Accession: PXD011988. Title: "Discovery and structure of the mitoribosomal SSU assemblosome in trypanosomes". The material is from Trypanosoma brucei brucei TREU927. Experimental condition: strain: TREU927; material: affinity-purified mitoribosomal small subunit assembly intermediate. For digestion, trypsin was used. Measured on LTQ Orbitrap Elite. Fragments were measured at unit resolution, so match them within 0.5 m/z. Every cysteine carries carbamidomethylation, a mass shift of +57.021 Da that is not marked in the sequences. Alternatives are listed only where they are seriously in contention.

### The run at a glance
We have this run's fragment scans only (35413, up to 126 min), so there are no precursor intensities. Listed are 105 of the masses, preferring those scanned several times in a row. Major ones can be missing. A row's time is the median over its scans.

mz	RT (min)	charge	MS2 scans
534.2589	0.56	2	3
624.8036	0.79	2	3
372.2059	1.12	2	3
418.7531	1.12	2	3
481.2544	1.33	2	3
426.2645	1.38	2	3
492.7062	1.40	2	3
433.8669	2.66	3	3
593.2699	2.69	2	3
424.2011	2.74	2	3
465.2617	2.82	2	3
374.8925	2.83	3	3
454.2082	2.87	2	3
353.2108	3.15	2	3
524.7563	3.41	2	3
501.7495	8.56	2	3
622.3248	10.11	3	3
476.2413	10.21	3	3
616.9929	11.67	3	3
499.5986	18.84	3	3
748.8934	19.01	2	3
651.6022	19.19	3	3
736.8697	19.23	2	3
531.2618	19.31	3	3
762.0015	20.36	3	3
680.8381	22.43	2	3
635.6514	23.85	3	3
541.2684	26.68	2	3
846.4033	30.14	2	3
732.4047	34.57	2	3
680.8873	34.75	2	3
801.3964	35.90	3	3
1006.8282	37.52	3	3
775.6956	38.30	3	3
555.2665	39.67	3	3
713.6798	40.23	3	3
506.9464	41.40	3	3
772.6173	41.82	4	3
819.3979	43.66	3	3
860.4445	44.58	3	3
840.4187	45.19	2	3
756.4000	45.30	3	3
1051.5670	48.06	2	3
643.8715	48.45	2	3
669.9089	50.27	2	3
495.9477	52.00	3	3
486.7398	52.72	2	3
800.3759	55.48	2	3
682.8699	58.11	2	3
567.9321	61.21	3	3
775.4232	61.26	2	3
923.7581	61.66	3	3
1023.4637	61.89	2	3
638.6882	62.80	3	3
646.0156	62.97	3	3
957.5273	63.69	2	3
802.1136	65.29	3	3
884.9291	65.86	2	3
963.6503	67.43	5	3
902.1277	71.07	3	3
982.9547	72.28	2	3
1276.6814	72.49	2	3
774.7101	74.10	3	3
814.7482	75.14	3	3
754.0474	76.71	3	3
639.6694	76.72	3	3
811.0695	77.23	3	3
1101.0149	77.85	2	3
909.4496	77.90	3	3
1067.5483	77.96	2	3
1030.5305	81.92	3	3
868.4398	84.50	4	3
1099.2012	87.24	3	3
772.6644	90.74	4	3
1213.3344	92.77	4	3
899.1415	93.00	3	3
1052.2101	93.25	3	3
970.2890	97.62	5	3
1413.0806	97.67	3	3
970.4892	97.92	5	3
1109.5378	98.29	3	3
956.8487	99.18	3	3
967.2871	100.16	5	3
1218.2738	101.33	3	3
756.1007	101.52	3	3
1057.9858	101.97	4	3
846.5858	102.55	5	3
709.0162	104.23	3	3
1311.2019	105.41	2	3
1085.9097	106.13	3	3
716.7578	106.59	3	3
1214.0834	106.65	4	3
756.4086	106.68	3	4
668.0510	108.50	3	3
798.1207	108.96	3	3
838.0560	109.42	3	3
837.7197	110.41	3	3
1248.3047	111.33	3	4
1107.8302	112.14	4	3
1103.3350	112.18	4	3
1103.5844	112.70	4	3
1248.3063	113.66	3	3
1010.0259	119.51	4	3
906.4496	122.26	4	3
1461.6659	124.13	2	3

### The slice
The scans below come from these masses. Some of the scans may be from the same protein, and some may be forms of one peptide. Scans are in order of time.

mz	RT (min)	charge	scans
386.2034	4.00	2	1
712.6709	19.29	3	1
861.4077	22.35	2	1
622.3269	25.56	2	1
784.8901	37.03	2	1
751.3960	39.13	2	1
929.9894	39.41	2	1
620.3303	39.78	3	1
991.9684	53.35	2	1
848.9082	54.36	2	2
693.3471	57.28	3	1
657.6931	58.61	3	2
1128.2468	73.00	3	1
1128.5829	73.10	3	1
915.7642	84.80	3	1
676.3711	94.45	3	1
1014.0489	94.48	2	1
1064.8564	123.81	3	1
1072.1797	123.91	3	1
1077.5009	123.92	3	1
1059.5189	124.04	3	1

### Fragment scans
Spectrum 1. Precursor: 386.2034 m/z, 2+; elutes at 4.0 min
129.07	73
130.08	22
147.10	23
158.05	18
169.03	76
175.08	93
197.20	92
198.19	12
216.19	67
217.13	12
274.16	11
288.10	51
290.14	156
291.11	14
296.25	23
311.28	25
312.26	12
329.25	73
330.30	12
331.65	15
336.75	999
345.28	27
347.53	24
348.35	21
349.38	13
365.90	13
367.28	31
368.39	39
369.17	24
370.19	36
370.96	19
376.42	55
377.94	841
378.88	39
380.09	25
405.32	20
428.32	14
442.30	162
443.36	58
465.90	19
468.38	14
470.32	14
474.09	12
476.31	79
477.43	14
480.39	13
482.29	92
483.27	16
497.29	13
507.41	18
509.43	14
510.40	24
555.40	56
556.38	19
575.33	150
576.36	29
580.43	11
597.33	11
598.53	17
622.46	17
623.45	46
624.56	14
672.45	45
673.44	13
Peptide call: VPVADDR
Reliability: high, 99%
Peak labels:
129.07	73	unassigned
130.08	22	unassigned
147.10	23	unassigned
158.05	18	unassigned
169.03	76	unassigned
175.08	93	y1
197.20	92	b2
198.19	12	unassigned
216.19	67	unassigned
217.13	12	unassigned
274.16	11	unassigned
288.10	51	unassigned
290.14	156	y2
291.11	14	unassigned
296.25	23	b3
311.28	25	unassigned
312.26	12	unassigned
329.25	73	unassigned
330.30	12	unassigned
331.65	15	unassigned
336.75	999	y6++
345.28	27	unassigned
347.53	24	unassigned
348.35	21	unassigned
349.38	13	unassigned
365.90	13	unassigned
367.28	31	b4
368.39	39	unassigned
369.17	24	unassigned
370.19	36	unassigned
370.96	19	unassigned
376.42	55	unassigned
377.94	841	unassigned
378.88	39	unassigned
380.09	25	unassigned
405.32	20	y3
428.32	14	unassigned
442.30	162	unassigned
443.36	58	unassigned
465.90	19	unassigned
468.38	14	unassigned
470.32	14	unassigned
474.09	12	unassigned
476.31	79	y4
477.43	14	y4 isotope
480.39	13	unassigned
482.29	92	b5
483.27	16	b5 isotope
497.29	13	unassigned
507.41	18	unassigned
509.43	14	unassigned
510.40	24	unassigned
555.40	56	unassigned
556.38	19	unassigned
575.33	150	y5
576.36	29	y5 isotope
580.43	11	unassigned
597.33	11	unassigned
598.53	17	unassigned
622.46	17	unassigned
623.45	46	unassigned
624.56	14	unassigned
672.45	45	y6
673.44	13	y6 isotope

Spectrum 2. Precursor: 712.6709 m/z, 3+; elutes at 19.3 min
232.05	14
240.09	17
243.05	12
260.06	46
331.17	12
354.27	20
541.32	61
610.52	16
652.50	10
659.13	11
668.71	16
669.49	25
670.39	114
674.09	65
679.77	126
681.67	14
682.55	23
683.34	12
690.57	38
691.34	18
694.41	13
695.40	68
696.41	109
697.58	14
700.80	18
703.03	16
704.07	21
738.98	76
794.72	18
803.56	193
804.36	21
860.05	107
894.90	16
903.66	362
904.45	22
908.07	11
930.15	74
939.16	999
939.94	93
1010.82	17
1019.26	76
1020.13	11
Peptide call: VCASLEEQTSQLNSREER
Reliability: high, 99%
Peak labels:
232.05	14	unassigned
240.09	17	unassigned
243.05	12	unassigned
260.06	46	b2
331.17	12	unassigned
354.27	20	unassigned
541.32	61	unassigned
610.52	16	unassigned
652.50	10	unassigned
659.13	11	unassigned
668.71	16	unassigned
669.49	25	unassigned
670.39	114	unassigned
674.09	65	unassigned
679.77	126	y17+++
681.67	14	unassigned
682.55	23	unassigned
683.34	12	unassigned
690.57	38	unassigned
691.34	18	unassigned
694.41	13	unassigned
695.40	68	unassigned
696.41	109	unassigned
697.58	14	unassigned
700.80	18	unassigned
703.03	16	unassigned
704.07	21	unassigned
738.98	76	y12++
794.72	18	unassigned
803.56	193	y13++
804.36	21	unassigned
860.05	107	y14++
894.90	16	unassigned
903.66	362	y15++ or y7
904.45	22	unassigned
908.07	11	unassigned
930.15	74	y16-H2O++
939.16	999	y16++
939.94	93	unassigned
1010.82	17	unassigned
1019.26	76	y17++
1020.13	11	unassigned

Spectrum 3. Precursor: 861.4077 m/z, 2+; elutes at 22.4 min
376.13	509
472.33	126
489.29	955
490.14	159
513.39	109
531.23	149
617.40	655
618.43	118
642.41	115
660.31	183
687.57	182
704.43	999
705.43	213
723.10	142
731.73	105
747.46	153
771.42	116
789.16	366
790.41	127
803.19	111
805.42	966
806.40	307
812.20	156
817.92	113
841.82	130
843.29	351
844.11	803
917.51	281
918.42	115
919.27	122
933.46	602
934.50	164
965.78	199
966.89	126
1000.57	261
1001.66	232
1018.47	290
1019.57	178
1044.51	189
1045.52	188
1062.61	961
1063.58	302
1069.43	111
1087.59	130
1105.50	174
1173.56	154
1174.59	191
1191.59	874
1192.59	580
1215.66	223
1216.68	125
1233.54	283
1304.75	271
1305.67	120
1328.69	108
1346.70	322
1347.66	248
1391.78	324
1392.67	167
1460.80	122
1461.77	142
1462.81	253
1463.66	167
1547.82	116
Peptide call: VCASLEEQTSQLNSR
Reliability: high, 99%
Peak labels:
376.13	509	y3
472.33	126	y4-NH3
489.29	955	y4
490.14	159	y4 isotope
513.39	109	b5-H2O
531.23	149	b5
617.40	655	y5
618.43	118	y5 isotope
642.41	115	b6-H2O
660.31	183	b6
687.57	182	unassigned
704.43	999	y6
705.43	213	y6 isotope
723.10	142	unassigned
731.73	105	unassigned
747.46	153	unassigned
771.42	116	b7-H2O
789.16	366	unassigned
790.41	127	unassigned
803.19	111	unassigned
805.42	966	y7
806.40	307	y7 isotope
812.20	156	y14++
817.92	113	unassigned
841.82	130	unassigned
843.29	351	unassigned
844.11	803	unassigned
917.51	281	b8
918.42	115	b8 isotope
919.27	122	unassigned
933.46	602	y8
934.50	164	y8 isotope
965.78	199	unassigned
966.89	126	unassigned
1000.57	261	b9-H2O
1001.66	232	unassigned
1018.47	290	b9
1019.57	178	b9 isotope
1044.51	189	y9-H2O
1045.52	188	unassigned
1062.61	961	y9
1063.58	302	y9 isotope
1069.43	111	unassigned
1087.59	130	b10-H2O
1105.50	174	b10
1173.56	154	y10-H2O
1174.59	191	y10-NH3
1191.59	874	y10
1192.59	580	y10 isotope
1215.66	223	b11-H2O
1216.68	125	b11-H2O isotope
1233.54	283	b11
1304.75	271	y11
1305.67	120	y11 isotope
1328.69	108	b12-H2O
1346.70	322	b12
1347.66	248	b12 isotope
1391.78	324	y12
1392.67	167	y12 isotope
1460.80	122	b13
1461.77	142	unassigned
1462.81	253	y13
1463.66	167	y13 isotope
1547.82	116	b14

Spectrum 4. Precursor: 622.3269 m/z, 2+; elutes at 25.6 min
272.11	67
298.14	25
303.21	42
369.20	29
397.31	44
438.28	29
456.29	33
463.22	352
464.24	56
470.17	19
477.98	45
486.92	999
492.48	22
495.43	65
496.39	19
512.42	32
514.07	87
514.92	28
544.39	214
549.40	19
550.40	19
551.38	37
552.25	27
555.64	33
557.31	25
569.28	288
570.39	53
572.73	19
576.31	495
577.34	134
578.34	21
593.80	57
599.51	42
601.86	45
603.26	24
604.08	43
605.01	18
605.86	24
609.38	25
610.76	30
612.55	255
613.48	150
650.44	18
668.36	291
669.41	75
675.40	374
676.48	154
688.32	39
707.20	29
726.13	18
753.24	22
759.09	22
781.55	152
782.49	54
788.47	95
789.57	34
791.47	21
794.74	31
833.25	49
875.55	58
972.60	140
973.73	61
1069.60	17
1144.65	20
Peptide call: VGDPSLVICQR
Reliability: high, 99%
Peak labels:
272.11	67	b3
298.14	25	unassigned
303.21	42	y2
369.20	29	b4
397.31	44	unassigned
438.28	29	unassigned
456.29	33	b5
463.22	352	y3
464.24	56	y3 isotope
470.17	19	unassigned
477.98	45	unassigned
486.92	999	y8++
492.48	22	unassigned
495.43	65	unassigned
496.39	19	unassigned
512.42	32	unassigned
514.07	87	unassigned
514.92	28	unassigned
544.39	214	y9++
549.40	19	unassigned
550.40	19	unassigned
551.38	37	b6-H2O
552.25	27	unassigned
555.64	33	unassigned
557.31	25	unassigned
569.28	288	b6
570.39	53	b6 isotope
572.73	19	unassigned
576.31	495	y4
577.34	134	y4 isotope
578.34	21	unassigned
593.80	57	unassigned
599.51	42	unassigned
601.86	45	unassigned
603.26	24	unassigned
604.08	43	unassigned
605.01	18	unassigned
605.86	24	unassigned
609.38	25	unassigned
610.76	30	unassigned
612.55	255	unassigned
613.48	150	unassigned
650.44	18	b7-H2O
668.36	291	b7
669.41	75	b7 isotope
675.40	374	y5
676.48	154	y5 isotope
688.32	39	unassigned
707.20	29	unassigned
726.13	18	unassigned
753.24	22	unassigned
759.09	22	unassigned
781.55	152	b8
782.49	54	b8 isotope
788.47	95	y6
789.57	34	y6 isotope
791.47	21	unassigned
794.74	31	unassigned
833.25	49	unassigned
875.55	58	y7
972.60	140	y8
973.73	61	y8 isotope
1069.60	17	unassigned
1144.65	20	y10

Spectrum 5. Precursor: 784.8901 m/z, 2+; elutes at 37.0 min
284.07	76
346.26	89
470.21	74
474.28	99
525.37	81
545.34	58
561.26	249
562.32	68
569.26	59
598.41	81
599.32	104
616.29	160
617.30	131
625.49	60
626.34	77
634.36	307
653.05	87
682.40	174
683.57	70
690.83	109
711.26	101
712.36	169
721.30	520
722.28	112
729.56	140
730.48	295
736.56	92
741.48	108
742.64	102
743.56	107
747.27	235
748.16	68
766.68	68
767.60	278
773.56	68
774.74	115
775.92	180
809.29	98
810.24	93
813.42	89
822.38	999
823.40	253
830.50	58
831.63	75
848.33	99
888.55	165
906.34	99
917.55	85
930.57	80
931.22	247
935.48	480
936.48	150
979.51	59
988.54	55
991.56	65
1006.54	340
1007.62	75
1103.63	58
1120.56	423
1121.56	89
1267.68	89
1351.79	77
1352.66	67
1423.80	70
Peptide call: STLFNALTCSQQAK
Reliability: high, 99%
Peak labels:
284.07	76	b3-H2O
346.26	89	y3
470.21	74	unassigned
474.28	99	y4
525.37	81	unassigned
545.34	58	b5-H2O
561.26	249	y5
562.32	68	y5 isotope
569.26	59	unassigned
598.41	81	unassigned
599.32	104	unassigned
616.29	160	b6-H2O
617.30	131	unassigned
625.49	60	y11-H2O++
626.34	77	unassigned
634.36	307	b6
653.05	87	unassigned
682.40	174	unassigned
683.57	70	unassigned
690.83	109	y12++
711.26	101	unassigned
712.36	169	unassigned
721.30	520	y6
722.28	112	y6 isotope
729.56	140	unassigned
730.48	295	b7-NH3
736.56	92	unassigned
741.48	108	y13++
742.64	102	unassigned
743.56	107	unassigned
747.27	235	b7
748.16	68	b7 isotope
766.68	68	unassigned
767.60	278	unassigned
773.56	68	unassigned
774.74	115	unassigned
775.92	180	prec-H2O++
809.29	98	unassigned
810.24	93	unassigned
813.42	89	unassigned
822.38	999	y7
823.40	253	y7 isotope
830.50	58	b8-H2O
831.63	75	unassigned
848.33	99	b8
888.55	165	unassigned
906.34	99	unassigned
917.55	85	y8-H2O
930.57	80	unassigned
931.22	247	unassigned
935.48	480	y8
936.48	150	y8 isotope
979.51	59	unassigned
988.54	55	y9-H2O
991.56	65	b9-NH3
1006.54	340	y9
1007.62	75	y9 isotope
1103.63	58	y10-NH3
1120.56	423	y10
1121.56	89	y10 isotope
1267.68	89	y11
1351.79	77	b12
1352.66	67	b12 isotope
1423.80	70	unassigned

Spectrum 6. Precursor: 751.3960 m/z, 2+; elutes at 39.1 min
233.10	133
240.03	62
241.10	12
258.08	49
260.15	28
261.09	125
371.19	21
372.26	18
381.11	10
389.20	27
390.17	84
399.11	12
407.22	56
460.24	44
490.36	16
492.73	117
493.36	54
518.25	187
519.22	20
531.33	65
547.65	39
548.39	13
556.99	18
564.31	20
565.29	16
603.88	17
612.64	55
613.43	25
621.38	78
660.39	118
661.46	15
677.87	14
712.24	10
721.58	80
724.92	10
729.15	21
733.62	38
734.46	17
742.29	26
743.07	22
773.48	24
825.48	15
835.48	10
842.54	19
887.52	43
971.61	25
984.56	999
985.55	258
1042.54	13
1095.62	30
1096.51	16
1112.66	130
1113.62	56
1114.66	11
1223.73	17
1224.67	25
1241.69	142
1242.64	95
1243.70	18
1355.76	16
Peptide call: FIEQPNLEAAELK
Reliability: high, 99%
Peak labels:
233.10	133	a2
240.03	62	unassigned
241.10	12	unassigned
258.08	49	unassigned
260.15	28	y2
261.09	125	b2
371.19	21	y3-H2O
372.26	18	unassigned
381.11	10	unassigned
389.20	27	y3
390.17	84	b3
399.11	12	unassigned
407.22	56	unassigned
460.24	44	y4
490.36	16	unassigned
492.73	117	y9++
493.36	54	unassigned
518.25	187	b4
519.22	20	b4 isotope
531.33	65	y5
547.65	39	unassigned
548.39	13	unassigned
556.99	18	unassigned
564.31	20	unassigned
565.29	16	unassigned
603.88	17	unassigned
612.64	55	unassigned
613.43	25	unassigned
621.38	78	y11++
660.39	118	y6
661.46	15	y6 isotope
677.87	14	unassigned
712.24	10	unassigned
721.58	80	unassigned
724.92	10	unassigned
729.15	21	unassigned
733.62	38	unassigned
734.46	17	unassigned
742.29	26	unassigned
743.07	22	unassigned
773.48	24	y7
825.48	15	unassigned
835.48	10	unassigned
842.54	19	unassigned
887.52	43	y8
971.61	25	b8
984.56	999	y9
985.55	258	y9 isotope
1042.54	13	b9
1095.62	30	unassigned
1096.51	16	unassigned
1112.66	130	y10
1113.62	56	b10
1114.66	11	b10 isotope
1223.73	17	unassigned
1224.67	25	unassigned
1241.69	142	y11
1242.64	95	b11
1243.70	18	b11 isotope
1355.76	16	unassigned

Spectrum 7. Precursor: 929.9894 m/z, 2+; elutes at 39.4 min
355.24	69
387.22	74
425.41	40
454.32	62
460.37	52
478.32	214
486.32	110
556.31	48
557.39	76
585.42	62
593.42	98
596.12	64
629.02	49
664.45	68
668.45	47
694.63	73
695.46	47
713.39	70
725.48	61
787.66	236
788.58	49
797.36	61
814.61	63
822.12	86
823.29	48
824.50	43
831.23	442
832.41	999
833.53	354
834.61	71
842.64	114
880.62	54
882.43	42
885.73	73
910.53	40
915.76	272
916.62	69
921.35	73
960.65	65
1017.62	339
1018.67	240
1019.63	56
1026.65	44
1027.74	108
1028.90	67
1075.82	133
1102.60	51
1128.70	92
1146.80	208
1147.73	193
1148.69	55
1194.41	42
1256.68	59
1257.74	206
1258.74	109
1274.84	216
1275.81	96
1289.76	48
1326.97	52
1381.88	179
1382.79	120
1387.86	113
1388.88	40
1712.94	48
Peptide call: VVSWLQEGKPAADMSLK
Reliability: high, 99%
Peak labels:
355.24	69	unassigned
387.22	74	unassigned
425.41	40	unassigned
454.32	62	b4-H2O
460.37	52	y4-H2O
478.32	214	y4
486.32	110	unassigned
556.31	48	unassigned
557.39	76	a5
585.42	62	b5
593.42	98	y5
596.12	64	unassigned
629.02	49	unassigned
664.45	68	y6
668.45	47	unassigned
694.63	73	y13++
695.46	47	unassigned
713.39	70	b6
725.48	61	unassigned
787.66	236	y14++
788.58	49	unassigned
797.36	61	unassigned
814.61	63	unassigned
822.12	86	y15-H2O++
823.29	48	unassigned
824.50	43	unassigned
831.23	442	y15++
832.41	999	y8
833.53	354	y8 isotope
834.61	71	unassigned
842.64	114	b7
880.62	54	y16++
882.43	42	b8-NH3
885.73	73	unassigned
910.53	40	unassigned
915.76	272	unassigned
916.62	69	unassigned
921.35	73	prec-H2O++
960.65	65	y9
1017.62	339	y10
1018.67	240	y10 isotope
1019.63	56	unassigned
1026.65	44	unassigned
1027.74	108	b9
1028.90	67	b9 isotope
1075.82	133	unassigned
1102.60	51	unassigned
1128.70	92	y11-H2O
1146.80	208	y11
1147.73	193	unassigned
1148.69	55	unassigned
1194.41	42	unassigned
1256.68	59	y12-H2O
1257.74	206	y12-NH3
1258.74	109	y12-NH3 isotope
1274.84	216	y12
1275.81	96	y12 isotope
1289.76	48	unassigned
1326.97	52	unassigned
1381.88	179	b13
1382.79	120	b13 isotope
1387.86	113	y13
1388.88	40	y13 isotope
1712.94	48	b16

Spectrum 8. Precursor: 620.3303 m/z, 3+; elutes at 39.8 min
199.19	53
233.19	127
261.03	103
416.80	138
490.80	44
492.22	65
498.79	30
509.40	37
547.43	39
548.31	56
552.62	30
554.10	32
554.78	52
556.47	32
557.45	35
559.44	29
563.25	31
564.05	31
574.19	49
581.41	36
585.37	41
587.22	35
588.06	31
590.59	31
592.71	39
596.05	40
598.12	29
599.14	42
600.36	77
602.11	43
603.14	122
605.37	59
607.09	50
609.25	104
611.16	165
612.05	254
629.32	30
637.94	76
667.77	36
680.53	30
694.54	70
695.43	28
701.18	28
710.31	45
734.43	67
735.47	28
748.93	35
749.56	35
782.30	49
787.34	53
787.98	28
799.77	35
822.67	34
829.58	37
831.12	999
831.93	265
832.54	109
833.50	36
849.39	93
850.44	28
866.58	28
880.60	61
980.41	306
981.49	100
The same neutral mass as scan 7, in a different charge state and at about the same time. The peaks in common include scan 7's b5, y8, y13++, y15++ and y16++.
Peptide call: VVSWLQEGKPAADMSLK
Reliability: high, 99%
Peak labels:
199.19	53	b2
233.19	127	unassigned
261.03	103	unassigned
416.80	138	y8++
490.80	44	unassigned
492.22	65	unassigned
498.79	30	unassigned
509.40	37	y10++
547.43	39	unassigned
548.31	56	unassigned
552.62	30	unassigned
554.10	32	unassigned
554.78	52	unassigned
556.47	32	unassigned
557.45	35	unassigned
559.44	29	unassigned
563.25	31	unassigned
564.05	31	unassigned
574.19	49	unassigned
581.41	36	unassigned
585.37	41	b5
587.22	35	unassigned
588.06	31	unassigned
590.59	31	unassigned
592.71	39	unassigned
596.05	40	unassigned
598.12	29	unassigned
599.14	42	unassigned
600.36	77	unassigned
602.11	43	unassigned
603.14	122	unassigned
605.37	59	unassigned
607.09	50	unassigned
609.25	104	unassigned
611.16	165	unassigned
612.05	254	unassigned
629.32	30	unassigned
637.94	76	y12++
667.77	36	unassigned
680.53	30	unassigned
694.54	70	y13++
695.43	28	unassigned
701.18	28	unassigned
710.31	45	unassigned
734.43	67	unassigned
735.47	28	unassigned
748.93	35	unassigned
749.56	35	unassigned
782.30	49	unassigned
787.34	53	unassigned
787.98	28	unassigned
799.77	35	unassigned
822.67	34	unassigned
829.58	37	unassigned
831.12	999	y15++
831.93	265	unassigned
832.54	109	y8
833.50	36	y8 isotope
849.39	93	unassigned
850.44	28	unassigned
866.58	28	unassigned
880.60	61	y16++
980.41	306	unassigned
981.49	100	unassigned

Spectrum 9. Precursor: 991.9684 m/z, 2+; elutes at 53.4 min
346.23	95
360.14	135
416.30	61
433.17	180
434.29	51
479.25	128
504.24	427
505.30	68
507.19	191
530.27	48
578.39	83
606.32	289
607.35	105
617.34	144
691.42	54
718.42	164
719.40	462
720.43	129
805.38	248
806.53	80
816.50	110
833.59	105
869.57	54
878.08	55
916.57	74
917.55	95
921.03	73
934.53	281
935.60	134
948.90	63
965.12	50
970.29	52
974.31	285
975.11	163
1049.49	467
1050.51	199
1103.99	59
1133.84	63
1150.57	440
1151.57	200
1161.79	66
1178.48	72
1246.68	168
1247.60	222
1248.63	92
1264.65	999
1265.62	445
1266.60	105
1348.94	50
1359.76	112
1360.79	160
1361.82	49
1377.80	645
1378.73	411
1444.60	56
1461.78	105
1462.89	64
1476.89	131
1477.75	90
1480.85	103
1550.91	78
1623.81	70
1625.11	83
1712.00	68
Peptide call: PMMFVLNTDESTIASGNR
Reliability: high, 99%
Peak labels:
346.23	95	y3
360.14	135	b3
416.30	61	y4-NH3
433.17	180	y4
434.29	51	y4 isotope
479.25	128	a4
504.24	427	y5
505.30	68	y5 isotope
507.19	191	b4
530.27	48	unassigned
578.39	83	a5
606.32	289	b5
607.35	105	b5 isotope
617.34	144	y6
691.42	54	a6
718.42	164	y7
719.40	462	b6
720.43	129	b6 isotope
805.38	248	y8
806.53	80	y8 isotope
816.50	110	b7-NH3
833.59	105	b7
869.57	54	unassigned
878.08	55	y16++
916.57	74	unassigned
917.55	95	b8-NH3 or y9-NH3
921.03	73	unassigned
934.53	281	b8 or y9
935.60	134	unassigned
948.90	63	unassigned
965.12	50	unassigned
970.29	52	unassigned
974.31	285	unassigned
975.11	163	unassigned
1049.49	467	y10
1050.51	199	y10 isotope
1103.99	59	unassigned
1133.84	63	unassigned
1150.57	440	y11
1151.57	200	y11 isotope
1161.79	66	unassigned
1178.48	72	b10
1246.68	168	y12-H2O
1247.60	222	b11-H2O or y12-NH3
1248.63	92	unassigned
1264.65	999	y12
1265.62	445	unassigned
1266.60	105	unassigned
1348.94	50	unassigned
1359.76	112	y13-H2O
1360.79	160	unassigned
1361.82	49	unassigned
1377.80	645	y13
1378.73	411	y13 isotope
1444.60	56	unassigned
1461.78	105	b13-H2O
1462.89	64	b13-H2O isotope
1476.89	131	y14
1477.75	90	y14 isotope
1480.85	103	unassigned
1550.91	78	b14
1623.81	70	y15
1625.11	83	unassigned
1712.00	68	unassigned

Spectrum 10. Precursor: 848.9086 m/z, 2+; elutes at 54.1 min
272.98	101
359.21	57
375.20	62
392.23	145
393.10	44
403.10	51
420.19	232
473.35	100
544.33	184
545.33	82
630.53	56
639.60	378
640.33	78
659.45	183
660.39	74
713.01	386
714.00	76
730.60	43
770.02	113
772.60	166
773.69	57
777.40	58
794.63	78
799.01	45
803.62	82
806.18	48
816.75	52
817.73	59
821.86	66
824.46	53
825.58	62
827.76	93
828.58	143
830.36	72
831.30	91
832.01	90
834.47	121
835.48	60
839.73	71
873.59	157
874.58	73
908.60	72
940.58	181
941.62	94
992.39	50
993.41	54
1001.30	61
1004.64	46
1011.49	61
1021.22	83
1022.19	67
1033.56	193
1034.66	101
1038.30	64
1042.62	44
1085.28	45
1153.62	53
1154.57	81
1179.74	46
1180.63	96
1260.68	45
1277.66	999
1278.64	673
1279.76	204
Peptide call: TGNFPFCTIDANLAR
Reliability: high, 99%
Peak labels:
272.98	101	unassigned
359.21	57	y3
375.20	62	unassigned
392.23	145	a4
393.10	44	unassigned
403.10	51	b4-NH3
420.19	232	b4
473.35	100	y4
544.33	184	y5
545.33	82	y5 isotope
630.53	56	unassigned
639.60	378	y11++
640.33	78	unassigned
659.45	183	y6
660.39	74	y6 isotope
713.01	386	y12++
714.00	76	unassigned
730.60	43	unassigned
770.02	113	y13++
772.60	166	y7
773.69	57	y7 isotope
777.40	58	unassigned
794.63	78	unassigned
799.01	45	unassigned
803.62	82	unassigned
806.18	48	unassigned
816.75	52	unassigned
817.73	59	unassigned
821.86	66	unassigned
824.46	53	b7
825.58	62	unassigned
827.76	93	unassigned
828.58	143	unassigned
830.36	72	unassigned
831.30	91	unassigned
832.01	90	unassigned
834.47	121	unassigned
835.48	60	unassigned
839.73	71	unassigned
873.59	157	y8
874.58	73	y8 isotope
908.60	72	unassigned
940.58	181	unassigned
941.62	94	unassigned
992.39	50	unassigned
993.41	54	unassigned
1001.30	61	unassigned
1004.64	46	unassigned
1011.49	61	unassigned
1021.22	83	unassigned
1022.19	67	unassigned
1033.56	193	y9
1034.66	101	y9 isotope
1038.30	64	unassigned
1042.62	44	unassigned
1085.28	45	unassigned
1153.62	53	b10
1154.57	81	unassigned
1179.74	46	unassigned
1180.63	96	y10
1260.68	45	y11-NH3
1277.66	999	y11
1278.64	673	y11 isotope
1279.76	204	unassigned

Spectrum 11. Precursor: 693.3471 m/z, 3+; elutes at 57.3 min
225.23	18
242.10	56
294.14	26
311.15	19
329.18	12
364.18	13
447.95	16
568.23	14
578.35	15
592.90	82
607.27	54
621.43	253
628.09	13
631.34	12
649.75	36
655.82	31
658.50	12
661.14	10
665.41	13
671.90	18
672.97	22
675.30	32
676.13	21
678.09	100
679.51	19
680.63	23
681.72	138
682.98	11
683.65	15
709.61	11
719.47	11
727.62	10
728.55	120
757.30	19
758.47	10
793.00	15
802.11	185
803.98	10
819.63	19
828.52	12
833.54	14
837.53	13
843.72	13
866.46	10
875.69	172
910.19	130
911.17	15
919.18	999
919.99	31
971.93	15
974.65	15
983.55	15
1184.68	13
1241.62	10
Peptide call: LQSFFTIGPQMAHGWTTR
Reliability: high, 99%
Peak labels:
225.23	18	unassigned
242.10	56	b2
294.14	26	unassigned
311.15	19	unassigned
329.18	12	unassigned
364.18	13	unassigned
447.95	16	unassigned
568.23	14	unassigned
578.35	15	unassigned
592.90	82	y10++
607.27	54	unassigned
621.43	253	y11++
628.09	13	unassigned
631.34	12	unassigned
649.75	36	y17-H2O+++
655.82	31	y17+++
658.50	12	unassigned
661.14	10	unassigned
665.41	13	unassigned
671.90	18	unassigned
672.97	22	unassigned
675.30	32	unassigned
676.13	21	unassigned
678.09	100	y12++
679.51	19	unassigned
680.63	23	unassigned
681.72	138	unassigned
682.98	11	unassigned
683.65	15	unassigned
709.61	11	unassigned
719.47	11	unassigned
727.62	10	unassigned
728.55	120	y13++
757.30	19	unassigned
758.47	10	unassigned
793.00	15	unassigned
802.11	185	y14++
803.98	10	unassigned
819.63	19	unassigned
828.52	12	unassigned
833.54	14	unassigned
837.53	13	unassigned
843.72	13	unassigned
866.46	10	unassigned
875.69	172	y15++
910.19	130	y16-H2O++
911.17	15	unassigned
919.18	999	y16++
919.99	31	unassigned
971.93	15	unassigned
974.65	15	unassigned
983.55	15	unassigned
1184.68	13	unassigned
1241.62	10	unassigned

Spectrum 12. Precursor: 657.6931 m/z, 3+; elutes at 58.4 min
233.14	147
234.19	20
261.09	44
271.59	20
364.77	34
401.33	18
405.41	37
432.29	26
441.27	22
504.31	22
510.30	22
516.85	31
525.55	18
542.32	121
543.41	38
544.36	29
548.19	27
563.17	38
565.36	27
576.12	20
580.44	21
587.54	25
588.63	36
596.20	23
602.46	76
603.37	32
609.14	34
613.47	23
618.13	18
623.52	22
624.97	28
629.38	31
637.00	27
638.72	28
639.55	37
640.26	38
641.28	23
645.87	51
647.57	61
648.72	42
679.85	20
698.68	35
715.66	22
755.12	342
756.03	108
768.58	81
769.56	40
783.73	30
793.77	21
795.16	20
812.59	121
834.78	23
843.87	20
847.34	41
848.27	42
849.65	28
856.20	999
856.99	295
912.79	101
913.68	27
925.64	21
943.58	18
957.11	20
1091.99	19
Peptide call: FLSDIRPCTILLHMVR
Reliability: high, 99%
Peak labels:
233.14	147	a2
234.19	20	unassigned
261.09	44	b2
271.59	20	unassigned
364.77	34	unassigned
401.33	18	unassigned
405.41	37	y3
432.29	26	unassigned
441.27	22	unassigned
504.31	22	unassigned
510.30	22	unassigned
516.85	31	unassigned
525.55	18	unassigned
542.32	121	y4
543.41	38	y4 isotope
544.36	29	unassigned
548.19	27	unassigned
563.17	38	unassigned
565.36	27	unassigned
576.12	20	unassigned
580.44	21	unassigned
587.54	25	unassigned
588.63	36	unassigned
596.20	23	unassigned
602.46	76	b10++
603.37	32	unassigned
609.14	34	unassigned
613.47	23	unassigned
618.13	18	unassigned
623.52	22	unassigned
624.97	28	unassigned
629.38	31	unassigned
637.00	27	unassigned
638.72	28	unassigned
639.55	37	unassigned
640.26	38	unassigned
641.28	23	unassigned
645.87	51	unassigned
647.57	61	unassigned
648.72	42	unassigned
679.85	20	unassigned
698.68	35	y11++
715.66	22	unassigned
755.12	342	y12++
756.03	108	unassigned
768.58	81	y6
769.56	40	y6 isotope
783.73	30	unassigned
793.77	21	unassigned
795.16	20	unassigned
812.59	121	y13++ or b7-NH3
834.78	23	unassigned
843.87	20	unassigned
847.34	41	unassigned
848.27	42	unassigned
849.65	28	b14++
856.20	999	y14++
856.99	295	unassigned
912.79	101	y15++
913.68	27	unassigned
925.64	21	unassigned
943.58	18	unassigned
957.11	20	unassigned
1091.99	19	unassigned

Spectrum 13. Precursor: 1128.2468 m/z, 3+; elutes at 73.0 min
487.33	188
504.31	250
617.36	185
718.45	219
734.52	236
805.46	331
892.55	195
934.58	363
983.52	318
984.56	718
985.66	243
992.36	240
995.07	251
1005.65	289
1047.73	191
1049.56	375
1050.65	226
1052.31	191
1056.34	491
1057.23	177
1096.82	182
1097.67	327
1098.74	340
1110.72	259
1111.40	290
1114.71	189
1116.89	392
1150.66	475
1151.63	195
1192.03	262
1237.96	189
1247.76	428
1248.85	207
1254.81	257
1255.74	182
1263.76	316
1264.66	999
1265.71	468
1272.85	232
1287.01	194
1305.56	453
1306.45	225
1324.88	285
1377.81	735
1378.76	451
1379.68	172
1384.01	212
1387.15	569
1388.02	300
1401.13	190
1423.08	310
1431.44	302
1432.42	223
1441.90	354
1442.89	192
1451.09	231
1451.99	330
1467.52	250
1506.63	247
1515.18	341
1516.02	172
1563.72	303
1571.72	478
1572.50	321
Compared with scan 9, this peptide measures about 1399.80 Da heavier. The peaks in common include scan 9's y5, y6, y7, y8, y10, y11, y12 and y13.
Peptide call: QILQQYNLLSAKPMMFVLNTDESTIASGNR
Reliability: high, 99%
Peak labels:
487.33	188	y5-NH3
504.31	250	y5
617.36	185	y6
718.45	219	y7
734.52	236	unassigned
805.46	331	y8
892.55	195	unassigned
934.58	363	y9
983.52	318	unassigned
984.56	718	b8-NH3
985.66	243	b8-NH3 isotope
992.36	240	y18++
995.07	251	unassigned
1005.65	289	unassigned
1047.73	191	unassigned
1049.56	375	y10
1050.65	226	y10 isotope
1052.31	191	unassigned
1056.34	491	y19++
1057.23	177	unassigned
1096.82	182	unassigned
1097.67	327	b9-NH3
1098.74	340	unassigned
1110.72	259	unassigned
1111.40	290	unassigned
1114.71	189	b9
1116.89	392	unassigned
1150.66	475	y11
1151.63	195	y11 isotope
1192.03	262	y22++
1237.96	189	unassigned
1247.76	428	unassigned
1248.85	207	unassigned
1254.81	257	b11-H2O
1255.74	182	unassigned
1263.76	316	unassigned
1264.66	999	y12
1265.71	468	y12 isotope
1272.85	232	b11
1287.01	194	unassigned
1305.56	453	y24++
1306.45	225	unassigned
1324.88	285	unassigned
1377.81	735	y13
1378.76	451	y13 isotope
1379.68	172	unassigned
1384.01	212	b24++
1387.15	569	y25++
1388.02	300	unassigned
1401.13	190	unassigned
1423.08	310	unassigned
1431.44	302	b25-H2O++
1432.42	223	unassigned
1441.90	354	unassigned
1442.89	192	unassigned
1451.09	231	y26++
1451.99	330	unassigned
1467.52	250	unassigned
1506.63	247	unassigned
1515.18	341	y27++
1516.02	172	unassigned
1563.72	303	unassigned
1571.72	478	y28++
1572.50	321	unassigned

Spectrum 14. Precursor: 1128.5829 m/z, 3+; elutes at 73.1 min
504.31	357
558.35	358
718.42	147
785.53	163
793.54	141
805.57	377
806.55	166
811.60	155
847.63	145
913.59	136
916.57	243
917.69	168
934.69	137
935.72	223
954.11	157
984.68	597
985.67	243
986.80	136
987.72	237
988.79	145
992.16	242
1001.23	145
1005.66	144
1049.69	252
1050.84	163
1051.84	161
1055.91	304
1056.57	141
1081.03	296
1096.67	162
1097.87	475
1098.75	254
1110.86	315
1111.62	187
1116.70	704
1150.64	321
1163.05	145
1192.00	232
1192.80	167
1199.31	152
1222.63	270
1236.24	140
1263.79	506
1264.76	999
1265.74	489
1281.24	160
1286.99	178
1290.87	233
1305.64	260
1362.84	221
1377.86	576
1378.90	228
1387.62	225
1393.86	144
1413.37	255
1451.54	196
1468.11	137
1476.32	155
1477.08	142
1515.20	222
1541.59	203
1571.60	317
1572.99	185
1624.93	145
Compared with scan 13, the neutral mass is about 1.01 Da heavier. Recurring here: that scan's y9, y10, y11, y19++, y24++, y25++, y26++ and y28++.
Peptide call: QILQQYNLLSAKPMMFVLN(+0.98)TDESTIASGNR
Reliability: low, 55%
Not ruled out: QILQQYNLLSAKPMMFVLNTDESTIASGNR isolated at M+1 (very low, 20%); QILQQYN(+0.98)LLSAKPMMFVLNTDESTIASGNR (very low, 10%)
A deamidated peptide is hard to tell from a heavier isotope of the unmodified one.
Peak labels for the first candidate:
504.31	357	y5
558.35	358	unassigned
718.42	147	y7
785.53	163	unassigned
793.54	141	unassigned
805.57	377	y8
806.55	166	y8 isotope
811.60	155	unassigned
847.63	145	unassigned
913.59	136	unassigned
916.57	243	y9-H2O
917.69	168	y9-H2O isotope
934.69	137	y9
935.72	223	unassigned
954.11	157	b16++
984.68	597	unassigned
985.67	243	unassigned
986.80	136	unassigned
987.72	237	unassigned
988.79	145	unassigned
992.16	242	unassigned
1001.23	145	unassigned
1005.66	144	unassigned
1049.69	252	y10
1050.84	163	y10 isotope
1051.84	161	unassigned
1055.91	304	unassigned
1056.57	141	y19++
1081.03	296	unassigned
1096.67	162	b9-H2O
1097.87	475	unassigned
1098.75	254	unassigned
1110.86	315	unassigned
1111.62	187	unassigned
1116.70	704	unassigned
1150.64	321	y11
1163.05	145	unassigned
1192.00	232	unassigned
1192.80	167	unassigned
1199.31	152	unassigned
1222.63	270	unassigned
1236.24	140	unassigned
1263.79	506	unassigned
1264.76	999	unassigned
1265.74	489	unassigned
1281.24	160	b22-H2O++
1286.99	178	unassigned
1290.87	233	unassigned
1305.64	260	y24++
1362.84	221	unassigned
1377.86	576	unassigned
1378.90	228	unassigned
1387.62	225	y25++
1393.86	144	unassigned
1413.37	255	unassigned
1451.54	196	y26++
1468.11	137	unassigned
1476.32	155	b26++
1477.08	142	unassigned
1515.20	222	unassigned
1541.59	203	unassigned
1571.60	317	y28++
1572.99	185	unassigned
1624.93	145	y15

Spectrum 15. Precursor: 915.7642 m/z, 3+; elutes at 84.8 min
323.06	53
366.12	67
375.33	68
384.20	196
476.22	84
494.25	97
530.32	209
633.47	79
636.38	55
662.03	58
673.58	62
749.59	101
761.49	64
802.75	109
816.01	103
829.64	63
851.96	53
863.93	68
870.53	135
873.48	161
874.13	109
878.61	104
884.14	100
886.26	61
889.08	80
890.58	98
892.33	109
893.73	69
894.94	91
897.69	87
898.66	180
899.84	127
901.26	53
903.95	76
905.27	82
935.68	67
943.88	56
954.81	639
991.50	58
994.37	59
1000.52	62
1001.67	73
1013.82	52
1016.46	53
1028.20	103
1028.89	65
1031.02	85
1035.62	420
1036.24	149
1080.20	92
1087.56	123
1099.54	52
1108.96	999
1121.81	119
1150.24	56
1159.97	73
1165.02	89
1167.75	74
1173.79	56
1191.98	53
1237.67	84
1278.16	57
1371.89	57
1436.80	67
Peptide call: unassigned

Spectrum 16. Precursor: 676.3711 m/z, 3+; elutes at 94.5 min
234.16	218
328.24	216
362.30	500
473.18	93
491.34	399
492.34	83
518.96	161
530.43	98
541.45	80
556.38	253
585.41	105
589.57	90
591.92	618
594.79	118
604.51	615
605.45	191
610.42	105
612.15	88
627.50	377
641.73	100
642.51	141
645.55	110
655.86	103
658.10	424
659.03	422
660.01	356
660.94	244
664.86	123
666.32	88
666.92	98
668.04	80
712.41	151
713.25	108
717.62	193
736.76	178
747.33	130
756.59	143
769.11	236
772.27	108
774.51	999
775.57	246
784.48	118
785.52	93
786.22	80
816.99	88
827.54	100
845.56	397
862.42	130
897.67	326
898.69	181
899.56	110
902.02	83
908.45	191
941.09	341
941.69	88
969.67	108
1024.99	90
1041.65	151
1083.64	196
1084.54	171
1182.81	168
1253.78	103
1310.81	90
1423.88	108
Peptide call: IVDVEIDLADVAGLIEGASK
Reliability: high, 99%
Peak labels:
234.16	218	y2
328.24	216	b3
362.30	500	y4
473.18	93	unassigned
491.34	399	y5
492.34	83	y5 isotope
518.96	161	unassigned
530.43	98	y11++
541.45	80	unassigned
556.38	253	b5
585.41	105	unassigned
589.57	90	unassigned
591.92	618	b11++
594.79	118	unassigned
604.51	615	y6
605.45	191	y6 isotope
610.42	105	unassigned
612.15	88	unassigned
627.50	377	b12++
641.73	100	unassigned
642.51	141	unassigned
645.55	110	unassigned
655.86	103	b13++
658.10	424	unassigned
659.03	422	unassigned
660.01	356	unassigned
660.94	244	unassigned
664.86	123	unassigned
666.32	88	unassigned
666.92	98	unassigned
668.04	80	unassigned
712.41	151	b14++
713.25	108	unassigned
717.62	193	y7
736.76	178	y15++
747.33	130	unassigned
756.59	143	y8-H2O or a7
769.11	236	b15++
772.27	108	unassigned
774.51	999	y8
775.57	246	y8 isotope
784.48	118	b7
785.52	93	unassigned
786.22	80	unassigned
816.99	88	unassigned
827.54	100	y9-H2O
845.56	397	y9
862.42	130	unassigned
897.67	326	b18++ or b8
898.69	181	unassigned
899.56	110	unassigned
902.02	83	unassigned
908.45	191	y18++
941.09	341	b19++
941.69	88	unassigned
969.67	108	unassigned
1024.99	90	unassigned
1041.65	151	y11-H2O
1083.64	196	b10
1084.54	171	b10 isotope
1182.81	168	b11
1253.78	103	b12
1310.81	90	b13
1423.88	108	b14

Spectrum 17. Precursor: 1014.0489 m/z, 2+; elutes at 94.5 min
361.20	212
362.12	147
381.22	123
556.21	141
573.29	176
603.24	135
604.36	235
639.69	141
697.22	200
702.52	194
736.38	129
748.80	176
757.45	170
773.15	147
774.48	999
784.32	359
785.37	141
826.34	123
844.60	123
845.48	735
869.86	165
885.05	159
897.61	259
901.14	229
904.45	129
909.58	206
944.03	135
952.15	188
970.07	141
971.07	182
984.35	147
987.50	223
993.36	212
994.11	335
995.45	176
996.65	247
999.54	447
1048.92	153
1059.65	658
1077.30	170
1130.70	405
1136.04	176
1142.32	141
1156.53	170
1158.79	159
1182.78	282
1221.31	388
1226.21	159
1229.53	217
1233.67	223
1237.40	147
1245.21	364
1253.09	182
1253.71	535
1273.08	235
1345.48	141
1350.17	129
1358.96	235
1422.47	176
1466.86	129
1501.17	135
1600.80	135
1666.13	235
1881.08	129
Same neutral mass as scan 16, in a different charge state and at about the same time. Shared peaks include scan 16's b7, b11, b12, y6, y8 and y9.
Peptide call: IVDVEIDLADVAGLIEGASK
Reliability: high, 99%
Peak labels:
361.20	212	unassigned
362.12	147	unassigned
381.22	123	unassigned
556.21	141	unassigned
573.29	176	unassigned
603.24	135	unassigned
604.36	235	y6
639.69	141	unassigned
697.22	200	unassigned
702.52	194	unassigned
736.38	129	unassigned
748.80	176	unassigned
757.45	170	y8-NH3
773.15	147	unassigned
774.48	999	y8
784.32	359	b7
785.37	141	b7 isotope
826.34	123	unassigned
844.60	123	unassigned
845.48	735	y9
869.86	165	unassigned
885.05	159	unassigned
897.61	259	b8
901.14	229	unassigned
904.45	129	unassigned
909.58	206	unassigned
944.03	135	unassigned
952.15	188	unassigned
970.07	141	unassigned
971.07	182	unassigned
984.35	147	unassigned
987.50	223	unassigned
993.36	212	unassigned
994.11	335	unassigned
995.45	176	unassigned
996.65	247	unassigned
999.54	447	unassigned
1048.92	153	unassigned
1059.65	658	y11
1077.30	170	unassigned
1130.70	405	y12
1136.04	176	unassigned
1142.32	141	unassigned
1156.53	170	unassigned
1158.79	159	unassigned
1182.78	282	b11
1221.31	388	unassigned
1226.21	159	unassigned
1229.53	217	unassigned
1233.67	223	unassigned
1237.40	147	unassigned
1245.21	364	unassigned
1253.09	182	unassigned
1253.71	535	b12
1273.08	235	unassigned
1345.48	141	unassigned
1350.17	129	unassigned
1358.96	235	unassigned
1422.47	176	unassigned
1466.86	129	unassigned
1501.17	135	unassigned
1600.80	135	y16
1666.13	235	unassigned
1881.08	129	b19

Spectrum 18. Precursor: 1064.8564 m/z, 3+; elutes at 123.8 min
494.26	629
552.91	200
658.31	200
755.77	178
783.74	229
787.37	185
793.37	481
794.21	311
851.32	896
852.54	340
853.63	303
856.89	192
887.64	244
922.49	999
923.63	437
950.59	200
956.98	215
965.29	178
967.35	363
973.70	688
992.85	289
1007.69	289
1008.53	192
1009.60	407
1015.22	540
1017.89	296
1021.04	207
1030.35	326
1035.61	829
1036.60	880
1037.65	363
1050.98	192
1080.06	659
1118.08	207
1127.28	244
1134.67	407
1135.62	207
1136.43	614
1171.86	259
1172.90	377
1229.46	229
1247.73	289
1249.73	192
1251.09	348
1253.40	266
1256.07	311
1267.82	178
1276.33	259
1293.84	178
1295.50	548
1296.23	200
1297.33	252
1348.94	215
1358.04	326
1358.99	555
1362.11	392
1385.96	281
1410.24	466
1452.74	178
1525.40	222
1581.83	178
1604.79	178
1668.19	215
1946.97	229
Peptide call: DGFGTPTPLEDVCTIVNELVLADLEAM(+15.99)EK
Reliability: fairly high, 90%
Peak labels:
494.26	629	y4
552.91	200	unassigned
658.31	200	b7-H2O
755.77	178	unassigned
783.74	229	unassigned
787.37	185	unassigned
793.37	481	b15-H2O++
794.21	311	unassigned
851.32	896	y7
852.54	340	unassigned
853.63	303	unassigned
856.89	192	unassigned
887.64	244	unassigned
922.49	999	y8
923.63	437	y8 isotope
950.59	200	unassigned
956.98	215	unassigned
965.29	178	unassigned
967.35	363	unassigned
973.70	688	b18++
992.85	289	unassigned
1007.69	289	unassigned
1008.53	192	unassigned
1009.60	407	unassigned
1015.22	540	unassigned
1017.89	296	unassigned
1021.04	207	b19-H2O++
1030.35	326	b19++
1035.61	829	y9
1036.60	880	unassigned
1037.65	363	unassigned
1050.98	192	unassigned
1080.06	659	unassigned
1118.08	207	unassigned
1127.28	244	b21-H2O++
1134.67	407	y10
1135.62	207	y10 isotope
1136.43	614	b21++
1171.86	259	b22++
1172.90	377	unassigned
1229.46	229	b23++ or b12
1247.73	289	y11
1249.73	192	unassigned
1251.09	348	unassigned
1253.40	266	unassigned
1256.07	311	unassigned
1267.82	178	unassigned
1276.33	259	unassigned
1293.84	178	unassigned
1295.50	548	unassigned
1296.23	200	unassigned
1297.33	252	unassigned
1348.94	215	unassigned
1358.04	326	y24++
1358.99	555	unassigned
1362.11	392	unassigned
1385.96	281	b26++
1410.24	466	unassigned
1452.74	178	unassigned
1525.40	222	unassigned
1581.83	178	unassigned
1604.79	178	unassigned
1668.19	215	unassigned
1946.97	229	y17-NH3

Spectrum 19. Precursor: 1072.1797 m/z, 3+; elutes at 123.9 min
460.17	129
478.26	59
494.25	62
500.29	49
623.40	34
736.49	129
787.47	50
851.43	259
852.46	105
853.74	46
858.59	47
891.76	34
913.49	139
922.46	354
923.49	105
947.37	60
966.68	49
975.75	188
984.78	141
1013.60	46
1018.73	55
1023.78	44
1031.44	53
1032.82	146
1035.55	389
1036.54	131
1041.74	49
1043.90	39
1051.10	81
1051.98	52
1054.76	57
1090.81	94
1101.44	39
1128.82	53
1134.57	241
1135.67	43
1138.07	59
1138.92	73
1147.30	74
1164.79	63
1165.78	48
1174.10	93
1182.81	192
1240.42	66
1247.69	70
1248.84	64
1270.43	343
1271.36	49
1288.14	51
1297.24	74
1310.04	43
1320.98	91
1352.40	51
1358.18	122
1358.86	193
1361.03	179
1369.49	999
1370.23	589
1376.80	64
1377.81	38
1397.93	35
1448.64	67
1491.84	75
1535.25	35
Against scan 18, the neutral mass is about 21.97 Da heavier. Shared peaks include scan 18's y4, y7, y8, y9, y10 and y11. Shifted by that mass, divided by the ion's charge: that scan's b18++ to 984.78, b21++ to 1147.30, b22++ to 1182.81, y24++ to 1369.49.
Peptide call: DGFGTPTPLEDVCTIVNELVLADLEAM(+15.99)EK + a sodium ion in place of a proton (+21.982 Da) (site open)
Reliability: fairly high, 90%
Peak labels:
460.17	129	b5-H2O
478.26	59	b5
494.25	62	y4
500.29	49	unassigned
623.40	34	y5
736.49	129	y6
787.47	50	unassigned
851.43	259	y7
852.46	105	y7 isotope
853.74	46	unassigned
858.59	47	unassigned
891.76	34	unassigned
913.49	139	unassigned
922.46	354	y8
923.49	105	y8 isotope
947.37	60	unassigned
966.68	49	unassigned
975.75	188	b18-H2O++
984.78	141	b18++
1013.60	46	unassigned
1018.73	55	unassigned
1023.78	44	unassigned
1031.44	53	unassigned
1032.82	146	unassigned
1035.55	389	y9
1036.54	131	y9 isotope
1041.74	49	unassigned
1043.90	39	unassigned
1051.10	81	unassigned
1051.98	52	unassigned
1054.76	57	unassigned
1090.81	94	b20++
1101.44	39	unassigned
1128.82	53	unassigned
1134.57	241	y10
1135.67	43	y10 isotope
1138.07	59	b21-H2O++
1138.92	73	unassigned
1147.30	74	b21++
1164.79	63	unassigned
1165.78	48	unassigned
1174.10	93	unassigned
1182.81	192	b22++
1240.42	66	unassigned
1247.69	70	y11
1248.84	64	y11 isotope
1270.43	343	y22++
1271.36	49	unassigned
1288.14	51	unassigned
1297.24	74	unassigned
1310.04	43	unassigned
1320.98	91	y23++
1352.40	51	unassigned
1358.18	122	unassigned
1358.86	193	unassigned
1361.03	179	b25++ or y24-NH3++
1369.49	999	y24++
1370.23	589	unassigned
1376.80	64	y12
1377.81	38	y12 isotope
1397.93	35	unassigned
1448.64	67	unassigned
1491.84	75	unassigned
1535.25	35	unassigned

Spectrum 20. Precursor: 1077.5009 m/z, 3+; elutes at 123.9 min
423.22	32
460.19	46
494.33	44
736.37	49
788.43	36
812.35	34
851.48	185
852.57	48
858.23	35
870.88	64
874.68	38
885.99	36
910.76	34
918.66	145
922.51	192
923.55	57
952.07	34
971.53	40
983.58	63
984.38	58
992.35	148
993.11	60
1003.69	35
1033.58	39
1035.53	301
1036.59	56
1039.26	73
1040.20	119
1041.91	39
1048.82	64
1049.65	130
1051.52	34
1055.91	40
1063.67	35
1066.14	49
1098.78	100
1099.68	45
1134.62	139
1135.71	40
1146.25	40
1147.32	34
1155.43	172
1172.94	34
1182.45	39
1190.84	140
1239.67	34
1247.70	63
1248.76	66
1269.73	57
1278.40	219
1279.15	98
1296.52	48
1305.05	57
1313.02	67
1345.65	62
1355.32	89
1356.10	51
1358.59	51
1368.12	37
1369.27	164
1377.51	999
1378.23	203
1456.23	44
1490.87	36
Peptide call: DGFGTPTPLEDVCTIVNELVLADLEAM(+15.99)EK and a potassium ion in place of a proton (+37.956 Da), position not fixed by the fragments
Reliability: low, 40%
Not ruled out: another sequence or form (low, 60%)
Peak labels:
423.22	32	y3
460.19	46	b5-H2O
494.33	44	y4
736.37	49	y6
788.43	36	unassigned
812.35	34	b15-H2O++
851.48	185	y7
852.57	48	y7 isotope
858.23	35	unassigned
870.88	64	b16++
874.68	38	unassigned
885.99	36	unassigned
910.76	34	unassigned
918.66	145	unassigned
922.51	192	y8
923.55	57	y8 isotope
952.07	34	unassigned
971.53	40	unassigned
983.58	63	unassigned
984.38	58	unassigned
992.35	148	b18++
993.11	60	unassigned
1003.69	35	unassigned
1033.58	39	unassigned
1035.53	301	y9
1036.59	56	y9 isotope
1039.26	73	unassigned
1040.20	119	b19-H2O++
1041.91	39	unassigned
1048.82	64	unassigned
1049.65	130	unassigned
1051.52	34	unassigned
1055.91	40	unassigned
1063.67	35	unassigned
1066.14	49	unassigned
1098.78	100	b20++
1099.68	45	unassigned
1134.62	139	y10
1135.71	40	y10 isotope
1146.25	40	unassigned
1147.32	34	unassigned
1155.43	172	b21++
1172.94	34	unassigned
1182.45	39	unassigned
1190.84	140	b22++
1239.67	34	unassigned
1247.70	63	y11
1248.76	66	unassigned
1269.73	57	unassigned
1278.40	219	y22++
1279.15	98	unassigned
1296.52	48	unassigned
1305.05	57	unassigned
1313.02	67	unassigned
1345.65	62	unassigned
1355.32	89	unassigned
1356.10	51	unassigned
1358.59	51	unassigned
1368.12	37	unassigned
1369.27	164	b25++
1377.51	999	y24++
1378.23	203	unassigned
1456.23	44	y26++
1490.87	36	y13

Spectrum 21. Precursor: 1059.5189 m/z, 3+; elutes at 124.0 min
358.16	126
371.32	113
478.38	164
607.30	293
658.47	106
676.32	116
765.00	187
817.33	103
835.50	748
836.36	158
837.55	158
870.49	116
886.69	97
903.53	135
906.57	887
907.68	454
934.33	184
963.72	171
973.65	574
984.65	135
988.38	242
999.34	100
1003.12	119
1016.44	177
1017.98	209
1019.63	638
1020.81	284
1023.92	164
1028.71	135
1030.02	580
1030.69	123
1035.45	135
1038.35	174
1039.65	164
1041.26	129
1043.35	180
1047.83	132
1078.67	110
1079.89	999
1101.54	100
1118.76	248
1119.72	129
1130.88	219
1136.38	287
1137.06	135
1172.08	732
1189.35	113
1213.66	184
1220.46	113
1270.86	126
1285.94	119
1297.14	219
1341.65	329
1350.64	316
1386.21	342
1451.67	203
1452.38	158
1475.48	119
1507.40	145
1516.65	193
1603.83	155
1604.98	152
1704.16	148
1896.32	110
Compared with scan 18, the neutral mass is about 16.01 Da lighter. Recurring here: scan 18's b18++, b19++, b21++ and b22++. Shifted by that mass: that scan's y7 to 835.50, y8 to 906.57, y9 to 1019.63, y10 to 1118.76.
Peptide call: DGFGTPTPLEDVCTIVNELVLADLEAMEK
Reliability: fairly high, 90%
Peak labels:
358.16	126	unassigned
371.32	113	unassigned
478.38	164	y4 or b5
607.30	293	y5
658.47	106	b7-H2O
676.32	116	b7
765.00	187	unassigned
817.33	103	unassigned
835.50	748	y7
836.36	158	y7 isotope
837.55	158	unassigned
870.49	116	unassigned
886.69	97	b9
903.53	135	unassigned
906.57	887	y8
907.68	454	y8 isotope
934.33	184	unassigned
963.72	171	unassigned
973.65	574	b18++
984.65	135	unassigned
988.38	242	unassigned
999.34	100	unassigned
1003.12	119	unassigned
1016.44	177	unassigned
1017.98	209	unassigned
1019.63	638	y9
1020.81	284	y9 isotope
1023.92	164	unassigned
1028.71	135	unassigned
1030.02	580	b19++
1030.69	123	unassigned
1035.45	135	unassigned
1038.35	174	unassigned
1039.65	164	unassigned
1041.26	129	unassigned
1043.35	180	unassigned
1047.83	132	unassigned
1078.67	110	unassigned
1079.89	999	b20++
1101.54	100	unassigned
1118.76	248	y10
1119.72	129	y10 isotope
1130.88	219	unassigned
1136.38	287	b21++
1137.06	135	unassigned
1172.08	732	b22++
1189.35	113	unassigned
1213.66	184	unassigned
1220.46	113	b23-H2O++
1270.86	126	unassigned
1285.94	119	b24++
1297.14	219	unassigned
1341.65	329	unassigned
1350.64	316	y24++ or b25++
1386.21	342	unassigned
1451.67	203	b27++
1452.38	158	unassigned
1475.48	119	unassigned
1507.40	145	unassigned
1516.65	193	unassigned
1603.83	155	b15
1604.98	152	b15 isotope
1704.16	148	unassigned
1896.32	110	unassigned

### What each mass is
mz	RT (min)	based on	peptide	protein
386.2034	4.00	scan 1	VPVADDR	28H13.470
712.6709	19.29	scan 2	VCASLEEQTSQLNSREER	28H13.470
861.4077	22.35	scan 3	VCASLEEQTSQLNSR	28H13.470
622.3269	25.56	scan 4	VGDPSLVICQR	28H13.470
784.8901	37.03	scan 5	STLFNALTCSQQAK	28H13.470
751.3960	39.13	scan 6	FIEQPNLEAAELK	28H13.470
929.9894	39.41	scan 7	VVSWLQEGKPAADMSLK	28H13.470
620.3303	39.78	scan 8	VVSWLQEGKPAADMSLK	28H13.470
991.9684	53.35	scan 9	PMMFVLNTDESTIASGNR	28H13.470
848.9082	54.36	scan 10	TGNFPFCTIDANLAR	28H13.470
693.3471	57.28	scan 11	LQSFFTIGPQMAHGWTTR	28H13.470
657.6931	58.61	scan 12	FLSDIRPCTILLHMVR	28H13.470
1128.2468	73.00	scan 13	QILQQYNLLSAKPMMFVLNTDESTIASGNR	28H13.470
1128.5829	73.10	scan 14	QILQQYNLLSAKPMMFVLN(+0.98)TDESTIASGNR (uncertain)	28H13.470
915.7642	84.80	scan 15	unassigned	-
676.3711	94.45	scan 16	IVDVEIDLADVAGLIEGASK	28H13.470
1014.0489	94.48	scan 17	IVDVEIDLADVAGLIEGASK	28H13.470
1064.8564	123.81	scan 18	DGFGTPTPLEDVCTIVNELVLADLEAM(+15.99)EK	28H13.470
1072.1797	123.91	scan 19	DGFGTPTPLEDVCTIVNELVLADLEAM(+15.99)EK with a sodium ion in place of a proton (+21.982 Da) (unlocalised)	28H13.470
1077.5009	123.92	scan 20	DGFGTPTPLEDVCTIVNELVLADLEAM(+15.99)EK plus a potassium ion in place of a proton (+37.956 Da), site not determined (only a guess)	28H13.470, if the peptide is right
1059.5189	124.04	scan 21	DGFGTPTPLEDVCTIVNELVLADLEAMEK	28H13.470

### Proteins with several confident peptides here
- Scans 1, 2, 3, 4, 5, 6, 7, 8, 9, 10, 11, 12, 13, 14, 16, 17, 18, 19 and 21: 14 peptides of GTP binding protein, putative (28H13.470, Q586V0). These scans cover residues 24-59, 72-91, 99-114, 121-149, 160-187, 193-222, 239-256, 283-300 and 331-343 of its 367 residues. Scan 20 may belong here too.